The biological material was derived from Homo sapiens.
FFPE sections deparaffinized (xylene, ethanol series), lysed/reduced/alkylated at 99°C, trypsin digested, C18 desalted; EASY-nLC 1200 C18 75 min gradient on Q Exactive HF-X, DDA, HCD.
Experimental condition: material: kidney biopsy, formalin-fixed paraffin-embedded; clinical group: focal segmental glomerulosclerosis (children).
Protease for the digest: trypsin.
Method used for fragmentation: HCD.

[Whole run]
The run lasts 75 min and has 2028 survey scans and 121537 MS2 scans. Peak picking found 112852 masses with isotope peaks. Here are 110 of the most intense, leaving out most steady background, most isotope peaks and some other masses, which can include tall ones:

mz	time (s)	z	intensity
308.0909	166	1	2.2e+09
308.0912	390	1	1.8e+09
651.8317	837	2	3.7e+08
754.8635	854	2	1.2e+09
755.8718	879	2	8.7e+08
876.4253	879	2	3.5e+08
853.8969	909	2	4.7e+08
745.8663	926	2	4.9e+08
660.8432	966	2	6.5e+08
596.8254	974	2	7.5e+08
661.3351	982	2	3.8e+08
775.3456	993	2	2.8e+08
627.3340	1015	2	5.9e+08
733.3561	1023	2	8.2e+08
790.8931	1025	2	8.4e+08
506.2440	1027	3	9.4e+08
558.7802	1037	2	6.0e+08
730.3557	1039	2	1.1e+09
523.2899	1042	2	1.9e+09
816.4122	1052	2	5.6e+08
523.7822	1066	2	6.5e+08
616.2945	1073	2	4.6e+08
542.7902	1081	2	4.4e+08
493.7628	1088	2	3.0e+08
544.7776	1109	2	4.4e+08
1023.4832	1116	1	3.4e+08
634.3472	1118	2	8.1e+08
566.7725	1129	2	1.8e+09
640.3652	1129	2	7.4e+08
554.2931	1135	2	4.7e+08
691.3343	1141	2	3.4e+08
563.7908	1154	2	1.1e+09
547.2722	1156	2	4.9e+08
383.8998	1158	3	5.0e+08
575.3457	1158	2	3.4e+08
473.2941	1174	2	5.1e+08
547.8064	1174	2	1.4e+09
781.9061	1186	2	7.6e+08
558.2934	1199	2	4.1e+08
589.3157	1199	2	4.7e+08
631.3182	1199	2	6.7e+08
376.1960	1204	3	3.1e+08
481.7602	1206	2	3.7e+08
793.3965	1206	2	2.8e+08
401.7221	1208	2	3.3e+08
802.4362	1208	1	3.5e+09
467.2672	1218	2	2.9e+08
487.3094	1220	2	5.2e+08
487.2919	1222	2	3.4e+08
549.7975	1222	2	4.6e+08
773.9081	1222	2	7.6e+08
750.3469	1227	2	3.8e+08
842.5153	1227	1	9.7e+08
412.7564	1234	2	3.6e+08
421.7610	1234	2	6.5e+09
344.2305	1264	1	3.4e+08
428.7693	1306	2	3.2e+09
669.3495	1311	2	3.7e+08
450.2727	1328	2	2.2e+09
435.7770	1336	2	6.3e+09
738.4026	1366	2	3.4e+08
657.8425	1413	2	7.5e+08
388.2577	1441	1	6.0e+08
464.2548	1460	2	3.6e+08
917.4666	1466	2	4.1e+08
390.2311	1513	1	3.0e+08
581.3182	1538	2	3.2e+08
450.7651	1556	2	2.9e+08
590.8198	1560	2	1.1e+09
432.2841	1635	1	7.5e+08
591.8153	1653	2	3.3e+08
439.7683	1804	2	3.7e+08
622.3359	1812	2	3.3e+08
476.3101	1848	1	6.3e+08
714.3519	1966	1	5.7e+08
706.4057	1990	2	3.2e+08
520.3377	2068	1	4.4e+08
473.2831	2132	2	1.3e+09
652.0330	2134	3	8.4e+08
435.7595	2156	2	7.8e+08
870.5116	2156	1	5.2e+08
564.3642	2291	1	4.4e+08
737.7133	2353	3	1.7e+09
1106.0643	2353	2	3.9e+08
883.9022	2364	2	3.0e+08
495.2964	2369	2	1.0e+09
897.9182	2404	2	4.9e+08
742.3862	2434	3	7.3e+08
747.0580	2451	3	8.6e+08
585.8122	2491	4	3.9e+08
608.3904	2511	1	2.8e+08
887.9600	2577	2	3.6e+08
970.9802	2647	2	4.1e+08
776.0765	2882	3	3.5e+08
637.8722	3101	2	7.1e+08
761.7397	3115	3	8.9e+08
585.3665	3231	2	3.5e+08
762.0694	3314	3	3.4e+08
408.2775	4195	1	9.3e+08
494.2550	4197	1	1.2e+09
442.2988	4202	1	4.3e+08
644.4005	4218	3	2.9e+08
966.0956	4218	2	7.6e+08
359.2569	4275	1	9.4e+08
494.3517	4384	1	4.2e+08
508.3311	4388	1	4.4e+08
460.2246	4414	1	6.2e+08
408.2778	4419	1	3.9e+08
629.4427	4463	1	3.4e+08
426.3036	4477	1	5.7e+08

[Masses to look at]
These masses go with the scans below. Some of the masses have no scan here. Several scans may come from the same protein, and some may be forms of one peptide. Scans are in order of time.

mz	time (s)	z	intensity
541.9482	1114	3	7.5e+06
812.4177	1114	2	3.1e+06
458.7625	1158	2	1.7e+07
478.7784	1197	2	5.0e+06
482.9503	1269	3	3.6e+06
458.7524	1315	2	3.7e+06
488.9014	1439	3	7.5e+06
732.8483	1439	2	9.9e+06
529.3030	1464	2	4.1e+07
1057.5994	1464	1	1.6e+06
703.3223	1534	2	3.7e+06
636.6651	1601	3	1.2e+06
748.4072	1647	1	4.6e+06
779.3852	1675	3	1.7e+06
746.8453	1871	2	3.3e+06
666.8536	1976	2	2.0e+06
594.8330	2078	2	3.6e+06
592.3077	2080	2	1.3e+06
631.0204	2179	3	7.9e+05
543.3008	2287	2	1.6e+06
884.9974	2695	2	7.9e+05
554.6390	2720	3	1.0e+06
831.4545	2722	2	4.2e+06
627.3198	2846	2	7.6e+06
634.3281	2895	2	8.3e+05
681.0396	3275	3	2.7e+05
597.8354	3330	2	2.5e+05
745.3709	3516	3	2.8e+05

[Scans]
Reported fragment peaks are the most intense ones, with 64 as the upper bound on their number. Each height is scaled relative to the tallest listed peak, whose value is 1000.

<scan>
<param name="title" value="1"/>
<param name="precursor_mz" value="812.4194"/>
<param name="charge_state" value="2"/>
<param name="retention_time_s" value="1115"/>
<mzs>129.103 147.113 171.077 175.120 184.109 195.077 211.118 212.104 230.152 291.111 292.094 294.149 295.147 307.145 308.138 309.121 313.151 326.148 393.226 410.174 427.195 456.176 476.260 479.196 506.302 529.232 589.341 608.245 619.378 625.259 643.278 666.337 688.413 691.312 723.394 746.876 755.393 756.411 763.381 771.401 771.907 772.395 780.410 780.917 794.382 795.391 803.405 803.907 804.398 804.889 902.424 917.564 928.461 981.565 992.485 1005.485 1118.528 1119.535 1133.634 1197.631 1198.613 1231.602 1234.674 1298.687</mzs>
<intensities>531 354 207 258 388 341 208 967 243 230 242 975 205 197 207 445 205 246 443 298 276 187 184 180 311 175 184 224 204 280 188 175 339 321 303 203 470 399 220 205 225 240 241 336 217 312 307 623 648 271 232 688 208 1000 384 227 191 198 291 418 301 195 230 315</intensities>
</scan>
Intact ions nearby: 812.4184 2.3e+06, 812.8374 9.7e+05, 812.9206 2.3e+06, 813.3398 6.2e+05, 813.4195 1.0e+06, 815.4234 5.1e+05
Fragment ions: y8 = 981.565, y2 = 294.149, b2 = 212.104, y8-CH4SO = 917.564, parent-NH3^2 = 803.907, y1-H2O = 129.103, y13^2 = 755.393, b3-NH3 = 309.121, y10 = 1197.631, a2 = 184.109, y1 = 147.113, b2-NH3 = 195.077, internal PQHLLV = 688.413, parent-CH4SO^2+i = 780.917, y11 = 1298.687, y4 = 506.302, parent-H2O^2 = 803.405, y13-CH4SO^2 = 723.394, b4-NH3 = 410.174, y10-CH4SO = 1133.634, b6-H2O = 625.259, b4 = 427.195, b3 = 326.148, y2-CH4SO = 230.152, parent-CH4SO^2 = 780.410, b3-H2O = 308.138, internal PNT = 313.151, y13-NH3^2 = 746.876, b10+i = 1119.535, b11 = 1231.602, b10 = 1118.528, b6 = 643.278, internal PQHL = 476.260
Top candidate: NPNTSEPQHLLVM[Oxidation]K [firm]

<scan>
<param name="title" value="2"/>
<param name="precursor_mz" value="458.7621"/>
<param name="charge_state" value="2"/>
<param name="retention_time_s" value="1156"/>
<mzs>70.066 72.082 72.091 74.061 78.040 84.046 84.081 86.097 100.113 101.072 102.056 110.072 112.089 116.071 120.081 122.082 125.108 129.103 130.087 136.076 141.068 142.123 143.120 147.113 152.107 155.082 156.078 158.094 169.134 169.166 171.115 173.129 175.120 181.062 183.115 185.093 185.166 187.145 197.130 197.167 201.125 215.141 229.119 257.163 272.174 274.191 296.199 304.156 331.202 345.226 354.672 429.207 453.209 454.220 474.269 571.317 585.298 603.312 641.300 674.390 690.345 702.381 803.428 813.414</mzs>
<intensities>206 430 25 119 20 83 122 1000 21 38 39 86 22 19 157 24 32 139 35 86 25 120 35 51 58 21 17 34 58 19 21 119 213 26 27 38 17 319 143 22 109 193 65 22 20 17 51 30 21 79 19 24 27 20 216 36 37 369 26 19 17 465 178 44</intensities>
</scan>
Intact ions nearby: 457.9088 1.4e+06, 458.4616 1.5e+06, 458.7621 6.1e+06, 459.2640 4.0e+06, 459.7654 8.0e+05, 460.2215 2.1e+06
Fragment ions: imm(L/I) = 86.097, y6 = 702.381, imm(V) = 72.082, y5 = 603.312, a2 = 187.145, y4 = 474.269, y1 = 175.120, b2 = 215.141, y7 = 803.428, b2-H2O = 197.130, internal TV-CO = 173.129, imm(T) = 74.061, internal TV = 201.125, imm(E-H2O) = 84.046, y3 = 345.226, internal VE = 229.119, b3-H2O = 296.199, imm(E) = 102.056, y5-H2O = 585.298, internal AV-CO = 143.120, y1-NH3 = 158.094, internal TV-H2O = 183.115, y2-NH3 = 257.163, imm(R-NH3) = 112.089, internal AV = 171.115, y2 = 274.191
Top candidate: LTVEEAVR [firm]

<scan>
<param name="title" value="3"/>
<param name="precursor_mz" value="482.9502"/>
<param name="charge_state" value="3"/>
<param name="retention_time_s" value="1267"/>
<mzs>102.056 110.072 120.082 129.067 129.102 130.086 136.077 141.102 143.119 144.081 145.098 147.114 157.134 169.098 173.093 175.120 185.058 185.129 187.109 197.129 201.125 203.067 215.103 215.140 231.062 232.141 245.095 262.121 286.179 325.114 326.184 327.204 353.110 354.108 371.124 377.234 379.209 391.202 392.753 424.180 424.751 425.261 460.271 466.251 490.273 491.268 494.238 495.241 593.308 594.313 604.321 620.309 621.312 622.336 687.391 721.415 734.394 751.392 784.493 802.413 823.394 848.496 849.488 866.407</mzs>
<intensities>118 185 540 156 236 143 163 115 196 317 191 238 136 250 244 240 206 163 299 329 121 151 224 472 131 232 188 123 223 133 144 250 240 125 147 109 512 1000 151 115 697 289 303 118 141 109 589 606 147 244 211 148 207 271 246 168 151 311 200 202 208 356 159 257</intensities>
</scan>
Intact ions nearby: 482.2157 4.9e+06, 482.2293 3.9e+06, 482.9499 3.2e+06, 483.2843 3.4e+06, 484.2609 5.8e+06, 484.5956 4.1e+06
Fragment ions: y7^2 = 424.751, a2 = 215.140, y7 = 848.496, y8^2 = 460.271, y1 = 147.114, y1-H2O = 129.102, y1-NH3 = 130.086, a1 = 102.056
Top candidate: EITALAPSIM[Dioxidation]KIK [tentative]

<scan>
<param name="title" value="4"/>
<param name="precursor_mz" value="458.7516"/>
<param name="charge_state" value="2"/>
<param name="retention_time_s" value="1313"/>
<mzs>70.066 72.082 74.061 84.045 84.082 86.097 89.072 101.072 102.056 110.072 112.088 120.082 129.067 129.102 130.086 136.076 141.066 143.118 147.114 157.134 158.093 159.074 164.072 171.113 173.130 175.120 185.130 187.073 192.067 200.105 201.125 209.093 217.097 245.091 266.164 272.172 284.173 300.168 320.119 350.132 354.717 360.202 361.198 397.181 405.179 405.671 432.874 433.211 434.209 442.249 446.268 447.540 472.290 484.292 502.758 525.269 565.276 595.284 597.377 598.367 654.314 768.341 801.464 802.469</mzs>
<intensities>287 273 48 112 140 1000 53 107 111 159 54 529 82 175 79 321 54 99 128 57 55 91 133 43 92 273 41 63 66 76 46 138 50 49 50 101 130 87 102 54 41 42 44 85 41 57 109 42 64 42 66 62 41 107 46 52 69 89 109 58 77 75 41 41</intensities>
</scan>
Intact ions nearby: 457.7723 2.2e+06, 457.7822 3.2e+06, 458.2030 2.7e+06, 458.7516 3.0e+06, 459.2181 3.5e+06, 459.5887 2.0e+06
Fragment ions: imm(L/I) = 86.097, imm(Y) = 136.076, y1-H2O = 129.102, imm(H) = 110.072, imm(K-NH3) = 84.082, a1 = 164.072, y2 = 284.173, y1 = 147.114, imm(Q-NH3) = 84.045, y5 = 597.377, y4 = 484.292, imm(Q) = 101.072, y1-NH3 = 130.086, b1 = 192.067, y2-H2O = 266.164, b3 = 433.211
Top candidate: [Formyl]-YQLSIHK [fair]

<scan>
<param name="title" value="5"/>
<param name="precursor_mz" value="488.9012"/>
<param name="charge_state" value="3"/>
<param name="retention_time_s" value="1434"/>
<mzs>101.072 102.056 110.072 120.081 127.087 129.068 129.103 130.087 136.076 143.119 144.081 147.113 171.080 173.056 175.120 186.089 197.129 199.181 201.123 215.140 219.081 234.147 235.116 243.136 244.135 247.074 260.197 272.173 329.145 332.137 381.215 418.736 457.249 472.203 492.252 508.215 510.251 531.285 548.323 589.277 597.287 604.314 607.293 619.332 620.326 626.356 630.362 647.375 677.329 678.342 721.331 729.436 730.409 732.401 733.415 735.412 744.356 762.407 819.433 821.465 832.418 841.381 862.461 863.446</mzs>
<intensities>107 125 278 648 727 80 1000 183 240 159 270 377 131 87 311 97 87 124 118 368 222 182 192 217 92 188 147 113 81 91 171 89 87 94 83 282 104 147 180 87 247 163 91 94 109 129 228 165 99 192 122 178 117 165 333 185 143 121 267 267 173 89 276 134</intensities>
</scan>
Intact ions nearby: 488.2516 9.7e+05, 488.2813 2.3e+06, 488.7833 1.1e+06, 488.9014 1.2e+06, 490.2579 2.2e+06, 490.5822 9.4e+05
Fragment ions: y1-H2O = 129.103, imm(F) = 120.081, y1 = 147.113, b5 = 508.215, imm(H) = 110.072, y5 = 597.287, b2 = 235.116, y1-NH3 = 130.087, y2 = 234.147, y3 = 381.215, y6 = 744.356, imm(E) = 102.056, b7 = 721.331, y4 = 510.251, b6 = 607.293, b3-H2O = 332.137, y7-NH3 = 841.381, b6-H2O = 589.277, y4-H2O = 492.252
Top candidate: HPDASVNFSEFSK [firm]

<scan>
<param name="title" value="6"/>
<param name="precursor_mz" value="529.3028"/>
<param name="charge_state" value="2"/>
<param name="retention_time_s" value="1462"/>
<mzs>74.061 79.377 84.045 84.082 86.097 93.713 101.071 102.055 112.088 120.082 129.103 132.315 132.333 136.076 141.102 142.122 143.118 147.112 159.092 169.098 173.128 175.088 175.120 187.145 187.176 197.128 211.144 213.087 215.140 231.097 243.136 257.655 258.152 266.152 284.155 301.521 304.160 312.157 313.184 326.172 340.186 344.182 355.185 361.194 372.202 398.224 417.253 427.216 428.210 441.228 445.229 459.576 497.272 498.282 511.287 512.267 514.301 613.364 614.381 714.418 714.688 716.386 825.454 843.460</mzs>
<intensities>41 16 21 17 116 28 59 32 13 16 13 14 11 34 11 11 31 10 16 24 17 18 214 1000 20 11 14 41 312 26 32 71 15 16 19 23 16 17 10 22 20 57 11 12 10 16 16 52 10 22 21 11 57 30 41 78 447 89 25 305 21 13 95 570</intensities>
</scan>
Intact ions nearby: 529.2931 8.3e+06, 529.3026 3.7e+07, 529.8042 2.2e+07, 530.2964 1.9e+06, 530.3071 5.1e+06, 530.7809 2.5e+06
Fragment ions: a2 = 187.145, y7 = 843.460, y4 = 514.301, b2 = 215.140, y6 = 714.418, y1 = 175.120, imm(L/I) = 86.097, y7-H2O = 825.454, y5 = 613.364, y4^2 = 257.655, y4-NH3 = 497.272, b3 = 344.182, b4-H2O = 427.216, a1 = 74.061, internal ET-H2O = 213.087, internal LE = 243.136, imm(E) = 102.055, internal ET = 231.097, b3-H2O = 326.172, b4 = 445.229, imm(E-H2O) = 84.045, internal PLE = 340.186, y2 = 304.160, y3 = 417.253, internal PL = 211.144, imm(R-NH3) = 112.088, b2-H2O = 197.128
Top candidate: TLETVPLER [firm]

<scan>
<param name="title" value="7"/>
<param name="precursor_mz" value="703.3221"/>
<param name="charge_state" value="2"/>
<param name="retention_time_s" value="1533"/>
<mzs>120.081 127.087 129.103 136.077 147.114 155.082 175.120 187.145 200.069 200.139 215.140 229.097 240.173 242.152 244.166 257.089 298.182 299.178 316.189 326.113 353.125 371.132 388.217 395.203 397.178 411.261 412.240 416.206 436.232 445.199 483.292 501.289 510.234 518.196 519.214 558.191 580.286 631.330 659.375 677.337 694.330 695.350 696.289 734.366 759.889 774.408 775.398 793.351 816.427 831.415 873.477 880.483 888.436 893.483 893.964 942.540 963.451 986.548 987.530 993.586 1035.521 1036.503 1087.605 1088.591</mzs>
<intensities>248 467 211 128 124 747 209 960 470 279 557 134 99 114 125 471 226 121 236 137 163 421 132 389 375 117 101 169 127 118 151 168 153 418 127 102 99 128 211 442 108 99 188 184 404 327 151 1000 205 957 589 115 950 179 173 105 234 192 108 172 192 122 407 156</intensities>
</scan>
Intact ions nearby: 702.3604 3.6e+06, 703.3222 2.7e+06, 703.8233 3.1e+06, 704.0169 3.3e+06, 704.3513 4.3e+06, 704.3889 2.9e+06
Fragment ions: y8 = 831.415, y9 = 888.436, b4 = 257.089, b3 = 200.069, y6 = 677.337, b5 = 371.132, b6 = 518.196, imm(F) = 120.081, y1 = 175.120, y7 = 734.366, y8^2 = 416.206, b5-H2O = 353.125, internal PGPGSN = 510.234, y3 = 436.232, b7-NH3 = 558.191, y5 = 580.286
Top candidate: [Formyl]-GGGGNFGPGPGSNFR [good]

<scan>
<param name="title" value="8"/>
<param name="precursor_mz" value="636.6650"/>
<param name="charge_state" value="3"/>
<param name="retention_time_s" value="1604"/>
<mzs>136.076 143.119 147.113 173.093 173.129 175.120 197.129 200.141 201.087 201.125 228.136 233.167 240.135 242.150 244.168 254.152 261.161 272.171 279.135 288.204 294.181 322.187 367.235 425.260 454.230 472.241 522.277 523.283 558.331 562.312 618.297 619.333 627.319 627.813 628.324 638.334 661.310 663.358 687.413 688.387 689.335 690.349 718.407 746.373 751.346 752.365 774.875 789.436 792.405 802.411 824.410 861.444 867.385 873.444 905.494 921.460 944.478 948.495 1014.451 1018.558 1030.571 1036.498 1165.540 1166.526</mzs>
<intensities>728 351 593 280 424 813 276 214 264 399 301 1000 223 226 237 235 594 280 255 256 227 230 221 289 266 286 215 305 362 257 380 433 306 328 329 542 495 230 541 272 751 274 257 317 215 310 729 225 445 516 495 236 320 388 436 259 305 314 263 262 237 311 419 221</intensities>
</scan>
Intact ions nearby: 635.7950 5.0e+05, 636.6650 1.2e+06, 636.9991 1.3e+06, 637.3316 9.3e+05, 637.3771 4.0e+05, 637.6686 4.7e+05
Fragment ions: a2 = 233.167, y1 = 175.120, y13^2 = 774.875, b2 = 261.161, y6-H2O = 802.411, y10^2 = 661.310, y14^2 = 824.410, y9 = 1165.540, y12^2 = 746.373, y8 = 1036.498, internal GGI = 228.136, y3 = 425.260, y7 = 921.460, y4 = 562.312, y2 = 288.204
Top candidate: IFVGGIK[Formyl]EDTEEHHLR [tentative]; LFVGGIK[Formyl]EDTEEHHLR [tentative]
The I/L forms fit the peaks equally well.

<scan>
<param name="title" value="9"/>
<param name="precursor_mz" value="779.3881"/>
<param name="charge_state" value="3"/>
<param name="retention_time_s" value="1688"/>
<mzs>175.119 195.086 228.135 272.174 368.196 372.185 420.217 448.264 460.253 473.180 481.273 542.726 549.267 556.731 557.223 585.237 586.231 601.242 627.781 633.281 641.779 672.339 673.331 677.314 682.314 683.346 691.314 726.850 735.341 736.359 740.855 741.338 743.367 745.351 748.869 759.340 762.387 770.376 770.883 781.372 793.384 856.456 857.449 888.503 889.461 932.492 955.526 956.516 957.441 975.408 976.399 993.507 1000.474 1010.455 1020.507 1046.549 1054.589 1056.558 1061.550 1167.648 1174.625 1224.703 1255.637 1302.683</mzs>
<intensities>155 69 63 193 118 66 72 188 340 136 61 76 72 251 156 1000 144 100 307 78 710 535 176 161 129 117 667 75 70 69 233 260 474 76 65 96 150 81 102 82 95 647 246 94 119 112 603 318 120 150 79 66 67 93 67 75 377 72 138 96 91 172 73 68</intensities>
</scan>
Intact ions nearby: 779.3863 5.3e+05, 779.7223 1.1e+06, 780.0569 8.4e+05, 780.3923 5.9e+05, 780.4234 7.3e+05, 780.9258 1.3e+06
Fragment ions: b11^2 = 585.237, b12^2 = 641.779, b13^2 = 691.314, y8 = 856.456, y9 = 955.526, y6 = 672.339, y7 = 743.367, y10 = 1054.589, y4 = 460.253, b10^2 = 556.731, b14^2 = 740.855, y2 = 272.174, y12 = 1224.703, y1 = 175.119, b4 = 473.180, b13-H2O^2 = 682.314, y18^2 = 932.492, b5 = 601.242, y8-NH3^2 = 420.217, y7^2 = 372.185
Top candidate: [Formyl]-SGYHQSASEHGLVVIAPDTSPR [fair]; S[Formyl]GYHQSASEHGLVVIAPDTSPR [speculative]
Positional isomers that this scan does not fully resolve.

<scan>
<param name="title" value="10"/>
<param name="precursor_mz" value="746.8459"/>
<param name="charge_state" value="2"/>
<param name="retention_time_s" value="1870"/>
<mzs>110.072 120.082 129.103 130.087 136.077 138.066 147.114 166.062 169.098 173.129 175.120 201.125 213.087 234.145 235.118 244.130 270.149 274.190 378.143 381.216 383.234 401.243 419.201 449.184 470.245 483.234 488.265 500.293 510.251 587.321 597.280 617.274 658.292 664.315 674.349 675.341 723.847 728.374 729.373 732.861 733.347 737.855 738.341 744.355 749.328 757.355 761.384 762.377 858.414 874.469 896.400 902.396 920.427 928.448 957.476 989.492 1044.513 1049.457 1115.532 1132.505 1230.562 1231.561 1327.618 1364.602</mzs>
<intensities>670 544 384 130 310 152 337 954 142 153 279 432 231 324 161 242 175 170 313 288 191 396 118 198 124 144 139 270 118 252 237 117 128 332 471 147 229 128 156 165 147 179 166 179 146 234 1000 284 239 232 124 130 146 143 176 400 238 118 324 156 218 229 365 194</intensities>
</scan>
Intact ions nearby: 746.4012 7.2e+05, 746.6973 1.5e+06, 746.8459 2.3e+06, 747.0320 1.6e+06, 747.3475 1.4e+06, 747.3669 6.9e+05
Relative to scan 5, this peptide measures about 28.00 Da heavier. Shared peaks include scan 5's y1, y2, y3, y4, y5 and y6. Moved by the same mass: scan 5's b7 to 749.328.
Fragment ions: b1 = 166.062, imm(H) = 110.072, imm(F) = 120.082, y1-H2O = 129.103, y12 = 1327.618, y1 = 147.114, y12^2 = 664.315, y2 = 234.145, y10 = 1115.532, b3 = 378.143, y3 = 381.216, y7 = 858.414, y9 = 1044.513, y5 = 597.280, internal PD = 213.087, y11+i = 1231.561, y11 = 1230.562, b4 = 449.184, y6 = 744.355, y8 = 957.476, a2 = 235.118, a1 = 138.066, b7 = 749.328, y1-NH3 = 130.087, b8 = 896.400, y4 = 510.251, b6-H2O = 617.274
Top candidate: [Formyl]-HPDASVNFSEFSK [good]

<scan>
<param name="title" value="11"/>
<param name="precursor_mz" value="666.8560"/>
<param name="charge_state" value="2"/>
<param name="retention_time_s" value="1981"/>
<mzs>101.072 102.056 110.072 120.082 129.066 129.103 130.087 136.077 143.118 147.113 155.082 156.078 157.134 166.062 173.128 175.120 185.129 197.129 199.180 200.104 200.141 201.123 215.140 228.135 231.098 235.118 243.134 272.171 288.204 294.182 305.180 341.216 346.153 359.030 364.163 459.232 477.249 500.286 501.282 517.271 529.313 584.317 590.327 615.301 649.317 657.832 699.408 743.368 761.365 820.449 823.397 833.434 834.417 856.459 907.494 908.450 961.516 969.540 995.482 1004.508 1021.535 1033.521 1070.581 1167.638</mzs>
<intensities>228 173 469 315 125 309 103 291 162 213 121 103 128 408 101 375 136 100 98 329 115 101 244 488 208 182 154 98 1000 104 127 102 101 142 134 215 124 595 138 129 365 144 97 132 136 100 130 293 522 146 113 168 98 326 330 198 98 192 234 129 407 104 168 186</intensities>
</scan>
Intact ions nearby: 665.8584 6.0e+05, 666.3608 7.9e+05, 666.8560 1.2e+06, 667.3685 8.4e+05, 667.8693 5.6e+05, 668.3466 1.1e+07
Fragment ions: y2 = 288.204, y4 = 500.286, imm(H) = 110.072, b1 = 166.062, y1 = 175.120, y7 = 856.459, y6 = 743.368, imm(Q) = 101.072, b4-H2O = 459.232, y8 = 969.540, y10 = 1167.638, a2 = 235.118, y9 = 1070.581, y10^2 = 584.317, b3 = 364.163, y5 = 615.301, b4 = 477.249, b3-H2O = 346.153, b5 = 590.327
Top candidate: [Formyl]-HPTLLQDPDLR [good]

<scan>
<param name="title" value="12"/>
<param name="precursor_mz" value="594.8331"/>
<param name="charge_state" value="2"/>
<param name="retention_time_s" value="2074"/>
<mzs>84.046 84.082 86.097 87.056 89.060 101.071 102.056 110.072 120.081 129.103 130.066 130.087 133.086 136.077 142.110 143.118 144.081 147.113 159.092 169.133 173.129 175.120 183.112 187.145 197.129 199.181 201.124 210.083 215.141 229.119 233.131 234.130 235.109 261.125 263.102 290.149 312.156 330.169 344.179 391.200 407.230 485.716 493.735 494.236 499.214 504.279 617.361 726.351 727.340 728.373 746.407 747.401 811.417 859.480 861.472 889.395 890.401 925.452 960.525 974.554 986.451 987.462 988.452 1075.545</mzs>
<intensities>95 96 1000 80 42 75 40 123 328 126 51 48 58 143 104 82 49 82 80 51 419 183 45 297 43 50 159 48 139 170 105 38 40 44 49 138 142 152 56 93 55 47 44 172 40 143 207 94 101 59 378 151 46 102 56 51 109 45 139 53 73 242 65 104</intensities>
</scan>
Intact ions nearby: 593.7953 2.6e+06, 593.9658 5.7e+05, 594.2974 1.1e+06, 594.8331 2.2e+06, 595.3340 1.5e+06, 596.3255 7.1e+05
Fragment ions: imm(L/I) = 86.097, y6 = 746.407, internal TI-CO = 187.145, y5 = 617.361, y1 = 175.120, b2 = 229.119, a2 = 201.124, b3 = 330.169, y4 = 504.279, b3-H2O = 312.156, y8 = 960.525, internal TI = 215.141, y2 = 290.149, y9 = 1075.545, y7 = 859.480, imm(E-H2O) = 84.046, y3 = 391.200, internal TI-H2O = 197.129, imm(E) = 102.056
Top candidate: IDTIEIITDR [firm]

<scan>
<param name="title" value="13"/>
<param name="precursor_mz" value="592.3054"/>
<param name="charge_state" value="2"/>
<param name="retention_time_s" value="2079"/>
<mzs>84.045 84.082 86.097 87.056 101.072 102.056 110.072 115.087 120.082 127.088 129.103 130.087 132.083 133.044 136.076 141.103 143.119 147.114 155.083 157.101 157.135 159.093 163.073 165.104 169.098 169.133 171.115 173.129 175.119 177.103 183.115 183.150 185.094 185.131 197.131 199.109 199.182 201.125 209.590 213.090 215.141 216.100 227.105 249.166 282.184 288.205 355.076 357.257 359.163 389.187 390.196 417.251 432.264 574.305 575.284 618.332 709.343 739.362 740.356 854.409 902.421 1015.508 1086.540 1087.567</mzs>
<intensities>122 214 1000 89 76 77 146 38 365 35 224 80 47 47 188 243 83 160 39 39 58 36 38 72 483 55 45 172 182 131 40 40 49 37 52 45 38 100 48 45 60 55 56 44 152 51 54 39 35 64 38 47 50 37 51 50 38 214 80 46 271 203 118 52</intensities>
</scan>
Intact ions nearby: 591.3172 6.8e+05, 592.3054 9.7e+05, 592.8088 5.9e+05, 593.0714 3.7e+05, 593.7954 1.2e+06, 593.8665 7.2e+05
Fragment ions: imm(L/I) = 86.097, b2 = 169.098, imm(F) = 120.082, y7 = 902.421, a2 = 141.103, y6 = 739.362, y8 = 1015.508, imm(Y) = 136.076, y1 = 175.119, internal SI-CO = 173.129, b3 = 282.184, y9 = 1086.540, internal SI = 201.125, internal AL-CO = 157.135, y2 = 288.205, y4 = 432.264, imm(C(cam)) = 133.044, internal SI-H2O = 183.115, b5-H2O = 574.305, internal AL = 185.131
Top candidate: PALYFC[Carbamidomethyl]GSIR [firm]

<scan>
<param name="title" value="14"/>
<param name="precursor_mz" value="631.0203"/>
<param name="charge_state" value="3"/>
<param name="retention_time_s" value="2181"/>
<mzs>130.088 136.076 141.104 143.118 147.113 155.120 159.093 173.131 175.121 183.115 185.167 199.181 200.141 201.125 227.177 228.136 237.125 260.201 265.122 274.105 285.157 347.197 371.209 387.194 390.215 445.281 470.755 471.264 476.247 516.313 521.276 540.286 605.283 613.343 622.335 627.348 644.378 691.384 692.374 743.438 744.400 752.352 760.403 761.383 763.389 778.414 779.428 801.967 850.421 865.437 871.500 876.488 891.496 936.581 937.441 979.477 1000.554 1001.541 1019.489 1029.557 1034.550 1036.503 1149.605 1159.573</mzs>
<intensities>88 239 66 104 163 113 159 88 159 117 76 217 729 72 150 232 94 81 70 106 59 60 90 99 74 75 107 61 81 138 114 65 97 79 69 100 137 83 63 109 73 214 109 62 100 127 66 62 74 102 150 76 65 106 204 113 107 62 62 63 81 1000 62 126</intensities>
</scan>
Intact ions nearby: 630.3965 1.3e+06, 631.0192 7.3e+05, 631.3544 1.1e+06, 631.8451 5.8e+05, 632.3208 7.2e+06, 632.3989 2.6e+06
Fragment ions: imm(Y) = 136.076, internal GAV = 228.136, y1 = 147.113, y9 = 871.500, y5 = 516.313, y6 = 644.378, b7 = 778.414, b7-H2O = 760.403, y7 = 743.438, y10 = 1000.554, y6-NH3 = 627.348, y1-NH3 = 130.088, b6 = 691.384, y2 = 260.201, y4 = 445.281, b8 = 891.496, b7-NH3 = 761.383
Top candidate: SK[Methyl]GIYQSLEGAVQAGQLK [fair]

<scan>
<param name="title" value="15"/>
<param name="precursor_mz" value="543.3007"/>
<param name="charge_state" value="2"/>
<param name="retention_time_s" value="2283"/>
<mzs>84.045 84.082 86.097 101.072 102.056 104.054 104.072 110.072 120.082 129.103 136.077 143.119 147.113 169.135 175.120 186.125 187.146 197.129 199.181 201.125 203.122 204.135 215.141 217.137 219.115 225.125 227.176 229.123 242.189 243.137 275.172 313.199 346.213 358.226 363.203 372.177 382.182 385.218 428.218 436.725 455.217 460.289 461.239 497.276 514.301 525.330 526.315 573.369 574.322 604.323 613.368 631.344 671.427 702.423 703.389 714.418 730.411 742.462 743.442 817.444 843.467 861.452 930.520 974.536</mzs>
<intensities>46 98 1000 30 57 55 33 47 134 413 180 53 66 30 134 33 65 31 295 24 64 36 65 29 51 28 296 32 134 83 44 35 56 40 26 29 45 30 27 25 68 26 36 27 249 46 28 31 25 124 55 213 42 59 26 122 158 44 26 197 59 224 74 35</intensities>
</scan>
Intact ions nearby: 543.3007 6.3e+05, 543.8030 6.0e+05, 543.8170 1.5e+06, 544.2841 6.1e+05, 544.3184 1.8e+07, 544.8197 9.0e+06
Compared with scan 6, the neutral mass is about 28.00 Da heavier. The peaks in common include that scan's y1, y4, y5, y6 and y7. Moved by the same mass: that scan's b2 to 243.137, b3 to 372.177.
Fragment ions: imm(L/I) = 86.097, y4 = 514.301, y1 = 175.120, y6 = 714.418, b2 = 243.137, b4-H2O = 455.217, a2 = 215.141, y7 = 843.467, a1 = 102.056, y5 = 613.368, imm(E-H2O) = 84.045, b3 = 372.177, b2-H2O = 225.125, y4-NH3 = 497.276
Top candidate: [Formyl]-TLETVPLER [good]

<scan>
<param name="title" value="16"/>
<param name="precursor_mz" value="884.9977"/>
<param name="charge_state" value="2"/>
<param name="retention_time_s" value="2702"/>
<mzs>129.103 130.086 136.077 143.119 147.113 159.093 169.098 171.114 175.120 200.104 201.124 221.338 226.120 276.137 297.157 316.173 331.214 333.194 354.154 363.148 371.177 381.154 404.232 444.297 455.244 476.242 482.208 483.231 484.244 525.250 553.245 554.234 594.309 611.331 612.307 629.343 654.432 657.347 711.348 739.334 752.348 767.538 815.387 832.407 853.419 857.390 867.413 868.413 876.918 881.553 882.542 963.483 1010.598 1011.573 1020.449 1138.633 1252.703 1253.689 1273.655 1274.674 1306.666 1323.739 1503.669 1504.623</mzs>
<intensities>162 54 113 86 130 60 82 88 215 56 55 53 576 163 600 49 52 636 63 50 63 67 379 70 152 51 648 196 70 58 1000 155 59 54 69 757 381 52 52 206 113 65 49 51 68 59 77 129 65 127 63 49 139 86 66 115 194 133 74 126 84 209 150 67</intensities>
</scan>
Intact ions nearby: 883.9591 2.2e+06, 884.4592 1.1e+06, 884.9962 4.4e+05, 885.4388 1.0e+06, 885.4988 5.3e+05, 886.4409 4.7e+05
Fragment ions: y5 = 654.432, y1 = 175.120, y11 = 1323.739, y10 = 1252.703, y8 = 1010.598, y7 = 881.553, b2 = 171.114, a2 = 143.119, y3 = 444.297, y2 = 331.214
Top candidate: AVFQANQENLPILK[Formyl]R [good]

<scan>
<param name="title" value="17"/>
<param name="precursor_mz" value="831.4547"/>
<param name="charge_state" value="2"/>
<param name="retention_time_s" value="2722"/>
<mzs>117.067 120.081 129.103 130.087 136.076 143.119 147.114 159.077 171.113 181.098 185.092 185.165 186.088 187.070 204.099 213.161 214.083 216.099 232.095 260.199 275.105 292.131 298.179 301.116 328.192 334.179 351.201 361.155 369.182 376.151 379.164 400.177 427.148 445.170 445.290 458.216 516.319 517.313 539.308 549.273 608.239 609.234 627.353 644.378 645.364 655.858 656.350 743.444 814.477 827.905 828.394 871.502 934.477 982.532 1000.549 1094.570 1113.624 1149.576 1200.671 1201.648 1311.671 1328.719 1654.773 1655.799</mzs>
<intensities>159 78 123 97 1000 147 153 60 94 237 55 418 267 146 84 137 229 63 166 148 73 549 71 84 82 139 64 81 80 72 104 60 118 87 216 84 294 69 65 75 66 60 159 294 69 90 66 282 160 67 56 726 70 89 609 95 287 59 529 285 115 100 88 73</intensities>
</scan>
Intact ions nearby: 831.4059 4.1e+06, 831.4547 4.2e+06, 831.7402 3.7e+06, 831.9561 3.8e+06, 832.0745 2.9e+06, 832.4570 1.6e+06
Fragment ions: imm(Y) = 136.076, y9 = 871.502, y10 = 1000.549, internal YQ = 292.131, y12 = 1200.671, y6 = 644.378, y5 = 516.319, y11 = 1113.624, y7 = 743.444, internal GQ = 186.088, y8 = 814.477, y6-NH3 = 627.353, y1 = 147.114, y2 = 260.199, a2 = 143.119, b3 = 334.179, y1-H2O = 129.103, internal YQS = 379.164, y13 = 1328.719, y1-NH3 = 130.087, b2 = 171.113, y13-H2O^2 = 655.858, y10-H2O = 982.532, internal YQS-H2O = 361.155, b5 = 549.273, y13-NH3^2 = 656.350, internal QS = 216.099
Top candidate: GIYQSLEGAVQAGQLK [firm]

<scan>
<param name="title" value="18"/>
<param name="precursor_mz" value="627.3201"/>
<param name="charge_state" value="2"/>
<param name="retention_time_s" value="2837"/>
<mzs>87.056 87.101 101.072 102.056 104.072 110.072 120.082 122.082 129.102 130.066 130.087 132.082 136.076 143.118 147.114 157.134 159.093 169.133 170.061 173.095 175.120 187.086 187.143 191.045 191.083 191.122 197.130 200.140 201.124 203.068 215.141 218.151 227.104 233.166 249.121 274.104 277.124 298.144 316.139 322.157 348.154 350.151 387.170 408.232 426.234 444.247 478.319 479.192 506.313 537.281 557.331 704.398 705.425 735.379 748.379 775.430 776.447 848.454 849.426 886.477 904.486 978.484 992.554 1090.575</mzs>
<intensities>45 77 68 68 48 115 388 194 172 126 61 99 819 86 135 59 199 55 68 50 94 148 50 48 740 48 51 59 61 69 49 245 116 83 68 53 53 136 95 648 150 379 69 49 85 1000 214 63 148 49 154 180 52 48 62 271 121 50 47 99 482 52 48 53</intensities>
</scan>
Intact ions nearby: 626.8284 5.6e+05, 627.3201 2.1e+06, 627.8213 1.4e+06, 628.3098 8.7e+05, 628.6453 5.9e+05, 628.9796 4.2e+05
Fragment ions: y4 = 444.247, imm(Y) = 136.076, a2 = 322.157, y8 = 904.486, imm(F) = 120.082, b2 = 350.151, y7 = 775.430, y2 = 218.151, imm(W) = 159.093, y6 = 704.398, y1-H2O = 129.102, y5 = 557.331, internal EAF = 348.154, y1 = 147.114, internal PE = 227.104, y8-H2O = 886.477, y4-H2O = 426.234, internal WEA = 387.170, imm(E) = 102.056, b3 = 479.192, y2-NH3 = 201.124, y1-NH3 = 130.087, y2-H2O = 200.140, y9 = 1090.575
Top candidate: YWEAFLPEAK [firm]

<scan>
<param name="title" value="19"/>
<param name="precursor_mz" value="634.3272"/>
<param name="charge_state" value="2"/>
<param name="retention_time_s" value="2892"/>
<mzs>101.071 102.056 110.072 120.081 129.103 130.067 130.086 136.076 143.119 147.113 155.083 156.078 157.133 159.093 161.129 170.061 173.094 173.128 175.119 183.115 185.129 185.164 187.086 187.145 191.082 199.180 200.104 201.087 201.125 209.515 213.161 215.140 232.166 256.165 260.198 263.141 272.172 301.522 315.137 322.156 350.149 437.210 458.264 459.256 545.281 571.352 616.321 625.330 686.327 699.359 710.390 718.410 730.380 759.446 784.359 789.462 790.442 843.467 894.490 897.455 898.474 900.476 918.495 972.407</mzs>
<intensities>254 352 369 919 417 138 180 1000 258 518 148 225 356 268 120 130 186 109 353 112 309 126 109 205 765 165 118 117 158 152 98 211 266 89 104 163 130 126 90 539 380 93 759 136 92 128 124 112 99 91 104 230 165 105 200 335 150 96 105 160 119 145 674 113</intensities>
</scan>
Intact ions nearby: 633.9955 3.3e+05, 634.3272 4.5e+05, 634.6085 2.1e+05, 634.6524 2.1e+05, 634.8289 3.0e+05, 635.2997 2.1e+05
Fragment ions: imm(Y) = 136.076, imm(F) = 120.081, y4 = 458.264, y8 = 918.495, a2 = 322.156, y1 = 147.113, y1-H2O = 129.103, b2 = 350.149, imm(E) = 102.056, y7 = 789.462, imm(W) = 159.093, y6 = 718.410, internal EA-CO = 173.094, y1-NH3 = 130.086, y2-NH3 = 201.125, y8-H2O = 900.476, y5 = 571.352, internal EA = 201.087
Top candidate: YWEAFLPE[Methyl]AK [tentative]; YWEAFLPEAK[Methyl] [speculative]
Positional isomers that this scan does not fully resolve.

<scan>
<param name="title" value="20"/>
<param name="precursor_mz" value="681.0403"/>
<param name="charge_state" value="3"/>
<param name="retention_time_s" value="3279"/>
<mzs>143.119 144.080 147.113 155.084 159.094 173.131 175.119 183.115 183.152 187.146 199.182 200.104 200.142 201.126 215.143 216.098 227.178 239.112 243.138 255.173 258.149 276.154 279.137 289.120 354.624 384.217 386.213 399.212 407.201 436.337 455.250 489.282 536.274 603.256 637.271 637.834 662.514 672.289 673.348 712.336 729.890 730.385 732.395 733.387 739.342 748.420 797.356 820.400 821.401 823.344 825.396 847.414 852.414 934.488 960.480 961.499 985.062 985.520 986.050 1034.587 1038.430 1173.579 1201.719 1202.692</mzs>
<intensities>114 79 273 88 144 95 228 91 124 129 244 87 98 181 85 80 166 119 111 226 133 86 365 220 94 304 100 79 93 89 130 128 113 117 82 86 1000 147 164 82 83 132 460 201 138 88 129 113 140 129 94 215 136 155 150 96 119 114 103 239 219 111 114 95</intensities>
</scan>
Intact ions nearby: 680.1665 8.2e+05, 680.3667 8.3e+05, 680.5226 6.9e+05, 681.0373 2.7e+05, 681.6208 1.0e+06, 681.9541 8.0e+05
Fragment ions: y6 = 732.395, b3 = 384.217, y1 = 175.119, b2 = 255.173, y7 = 847.414, a2 = 227.178, y13^2 = 673.348, b4 = 455.250, y4 = 536.274, y12^2 = 637.834, y14^2 = 729.890, internal TGG = 216.098, y3 = 399.212
Top candidate: [Formyl]-LLEAQIATGGVIDPVHSHR [good]

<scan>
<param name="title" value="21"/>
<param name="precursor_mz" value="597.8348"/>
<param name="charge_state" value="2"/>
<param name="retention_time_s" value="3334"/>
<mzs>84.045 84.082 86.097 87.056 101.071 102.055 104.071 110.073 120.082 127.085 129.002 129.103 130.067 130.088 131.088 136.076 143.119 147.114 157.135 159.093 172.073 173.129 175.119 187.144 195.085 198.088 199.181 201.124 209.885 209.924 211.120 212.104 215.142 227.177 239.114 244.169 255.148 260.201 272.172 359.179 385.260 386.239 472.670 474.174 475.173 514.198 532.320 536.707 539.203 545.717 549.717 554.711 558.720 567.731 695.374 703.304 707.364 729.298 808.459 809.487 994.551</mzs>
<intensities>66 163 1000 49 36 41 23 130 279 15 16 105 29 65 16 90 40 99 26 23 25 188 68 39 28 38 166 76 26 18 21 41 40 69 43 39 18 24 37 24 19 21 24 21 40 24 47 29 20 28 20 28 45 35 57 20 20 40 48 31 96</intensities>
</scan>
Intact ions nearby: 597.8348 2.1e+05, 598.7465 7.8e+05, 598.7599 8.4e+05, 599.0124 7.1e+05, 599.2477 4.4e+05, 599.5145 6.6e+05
Fragment ions: imm(L/I) = 86.097, imm(F) = 120.082, a2 = 173.129, y8 = 994.551, imm(Y) = 136.076, b2 = 201.124, y1 = 175.119, imm(E-H2O) = 84.045, y5 = 695.374, y6 = 808.459, y4 = 532.320, imm(E) = 102.055, y2 = 272.172, y3 = 385.260, y2-NH3 = 255.148
Top candidate: SLGELYFLPR [firm]

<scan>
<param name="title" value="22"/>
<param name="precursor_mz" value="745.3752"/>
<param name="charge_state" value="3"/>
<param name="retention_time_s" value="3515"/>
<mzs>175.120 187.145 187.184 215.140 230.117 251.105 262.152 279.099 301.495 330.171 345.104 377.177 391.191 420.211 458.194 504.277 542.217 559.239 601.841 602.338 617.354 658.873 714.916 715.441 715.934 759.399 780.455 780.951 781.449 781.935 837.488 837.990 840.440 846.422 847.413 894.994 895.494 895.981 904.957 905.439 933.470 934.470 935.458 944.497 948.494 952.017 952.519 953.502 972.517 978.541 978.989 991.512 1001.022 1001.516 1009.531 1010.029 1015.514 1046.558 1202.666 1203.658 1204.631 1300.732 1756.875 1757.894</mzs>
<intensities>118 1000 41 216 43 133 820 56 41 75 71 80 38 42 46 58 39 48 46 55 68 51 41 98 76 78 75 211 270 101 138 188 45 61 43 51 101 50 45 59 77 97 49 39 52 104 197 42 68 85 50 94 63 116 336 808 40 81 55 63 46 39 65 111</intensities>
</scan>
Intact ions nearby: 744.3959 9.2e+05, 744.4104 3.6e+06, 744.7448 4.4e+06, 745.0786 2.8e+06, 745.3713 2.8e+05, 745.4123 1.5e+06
Fragment ions: nothing assigned
Top candidate: unassigned

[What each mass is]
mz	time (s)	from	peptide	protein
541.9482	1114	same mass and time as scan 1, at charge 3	NPNTSEPQHLLVM[Oxidation]K	ATP1A1
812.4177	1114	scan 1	NPNTSEPQHLLVM[Oxidation]K	ATP1A1
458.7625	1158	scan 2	LTVEEAVR	PLEC (or a close relative)
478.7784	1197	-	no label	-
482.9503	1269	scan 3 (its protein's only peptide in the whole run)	EITALAPSIM[Dioxidation]KIK (only a guess)	POTEKP, if the peptide is right (rests on one peptide)
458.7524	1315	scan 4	[Formyl]-YQLSIHK (uncertain)	ATP1A1, if the peptide is right
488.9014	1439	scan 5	HPDASVNFSEFSK	HMGB1
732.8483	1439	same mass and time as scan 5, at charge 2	HPDASVNFSEFSK	HMGB1
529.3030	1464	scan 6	TLETVPLER	HNRNPA2B1
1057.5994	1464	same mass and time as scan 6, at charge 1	TLETVPLER	HNRNPA2B1
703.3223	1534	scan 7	[Formyl]-GGGGNFGPGPGSNFR	HNRNPA2B1
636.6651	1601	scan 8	IFVGGIK[Formyl]EDTEEHHLR (I or L uncertain)	HNRNPA2B1 (or a close relative)
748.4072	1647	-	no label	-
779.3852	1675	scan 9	[Formyl]-SGYHQSASEHGLVVIAPDTSPR (uncertain)	ESD, if the peptide is right
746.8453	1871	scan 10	[Formyl]-HPDASVNFSEFSK	HMGB1
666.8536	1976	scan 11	[Formyl]-HPTLLQDPDLR	SNX2
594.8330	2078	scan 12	IDTIEIITDR	HNRNPA2B1
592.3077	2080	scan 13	PALYFC[Carbamidomethyl]GSIR	DNPH1
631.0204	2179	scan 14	SK[Methyl]GIYQSLEGAVQAGQLK (uncertain)	PLEC, if the peptide is right
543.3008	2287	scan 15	[Formyl]-TLETVPLER	HNRNPA2B1
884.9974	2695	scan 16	AVFQANQENLPILK[Formyl]R	ATP1A1
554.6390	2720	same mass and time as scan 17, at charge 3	GIYQSLEGAVQAGQLK	PLEC
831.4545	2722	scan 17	GIYQSLEGAVQAGQLK	PLEC
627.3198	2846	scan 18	YWEAFLPEAK	SNX2 (or a close relative)
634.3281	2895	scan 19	YWEAFLPE[Methyl]AK (only a guess)	SNX2 (or a close relative), if the peptide is right
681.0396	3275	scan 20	[Formyl]-LLEAQIATGGVIDPVHSHR	PLEC (or a close relative)
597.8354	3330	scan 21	SLGELYFLPR	MARS2
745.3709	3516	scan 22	no label	-

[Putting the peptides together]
- Scans 1 and 16: 2 peptides of Sodium/potassium-transporting ATPase subunit alpha-1 (ATP1A1, P05023). These scans cover residues 431-445 and 495-508 of its 1023 residues. Scan 4 may belong here too.
- Scans 2, 17 and 20: 3 peptides of Plectin (PLEC, Q15149). These scans cover residues 478-493, 2942-2960 and 4122-4129 of its 4684 residues. 2 of the peptides could also come from a close relative. Scan 14 may belong here too.
- Scans 6, 7, 8, 12 and 15: 4 peptides of Heterogeneous nuclear ribonucleoproteins A2/B1 (HNRNPA2B1, P22626). These scans cover residues 4-12, 114-129, 138-147 and 214-228 of its 353 residues. 1 of the peptides could also come from a close relative.
- Scans 11 and 18: 2 peptides of Sorting nexin-2 (SNX2, O60749). These scans cover residues 249-259 and 507-516 of its 519 residues. 1 of the peptides could also come from a close relative. Scan 19 may belong here too.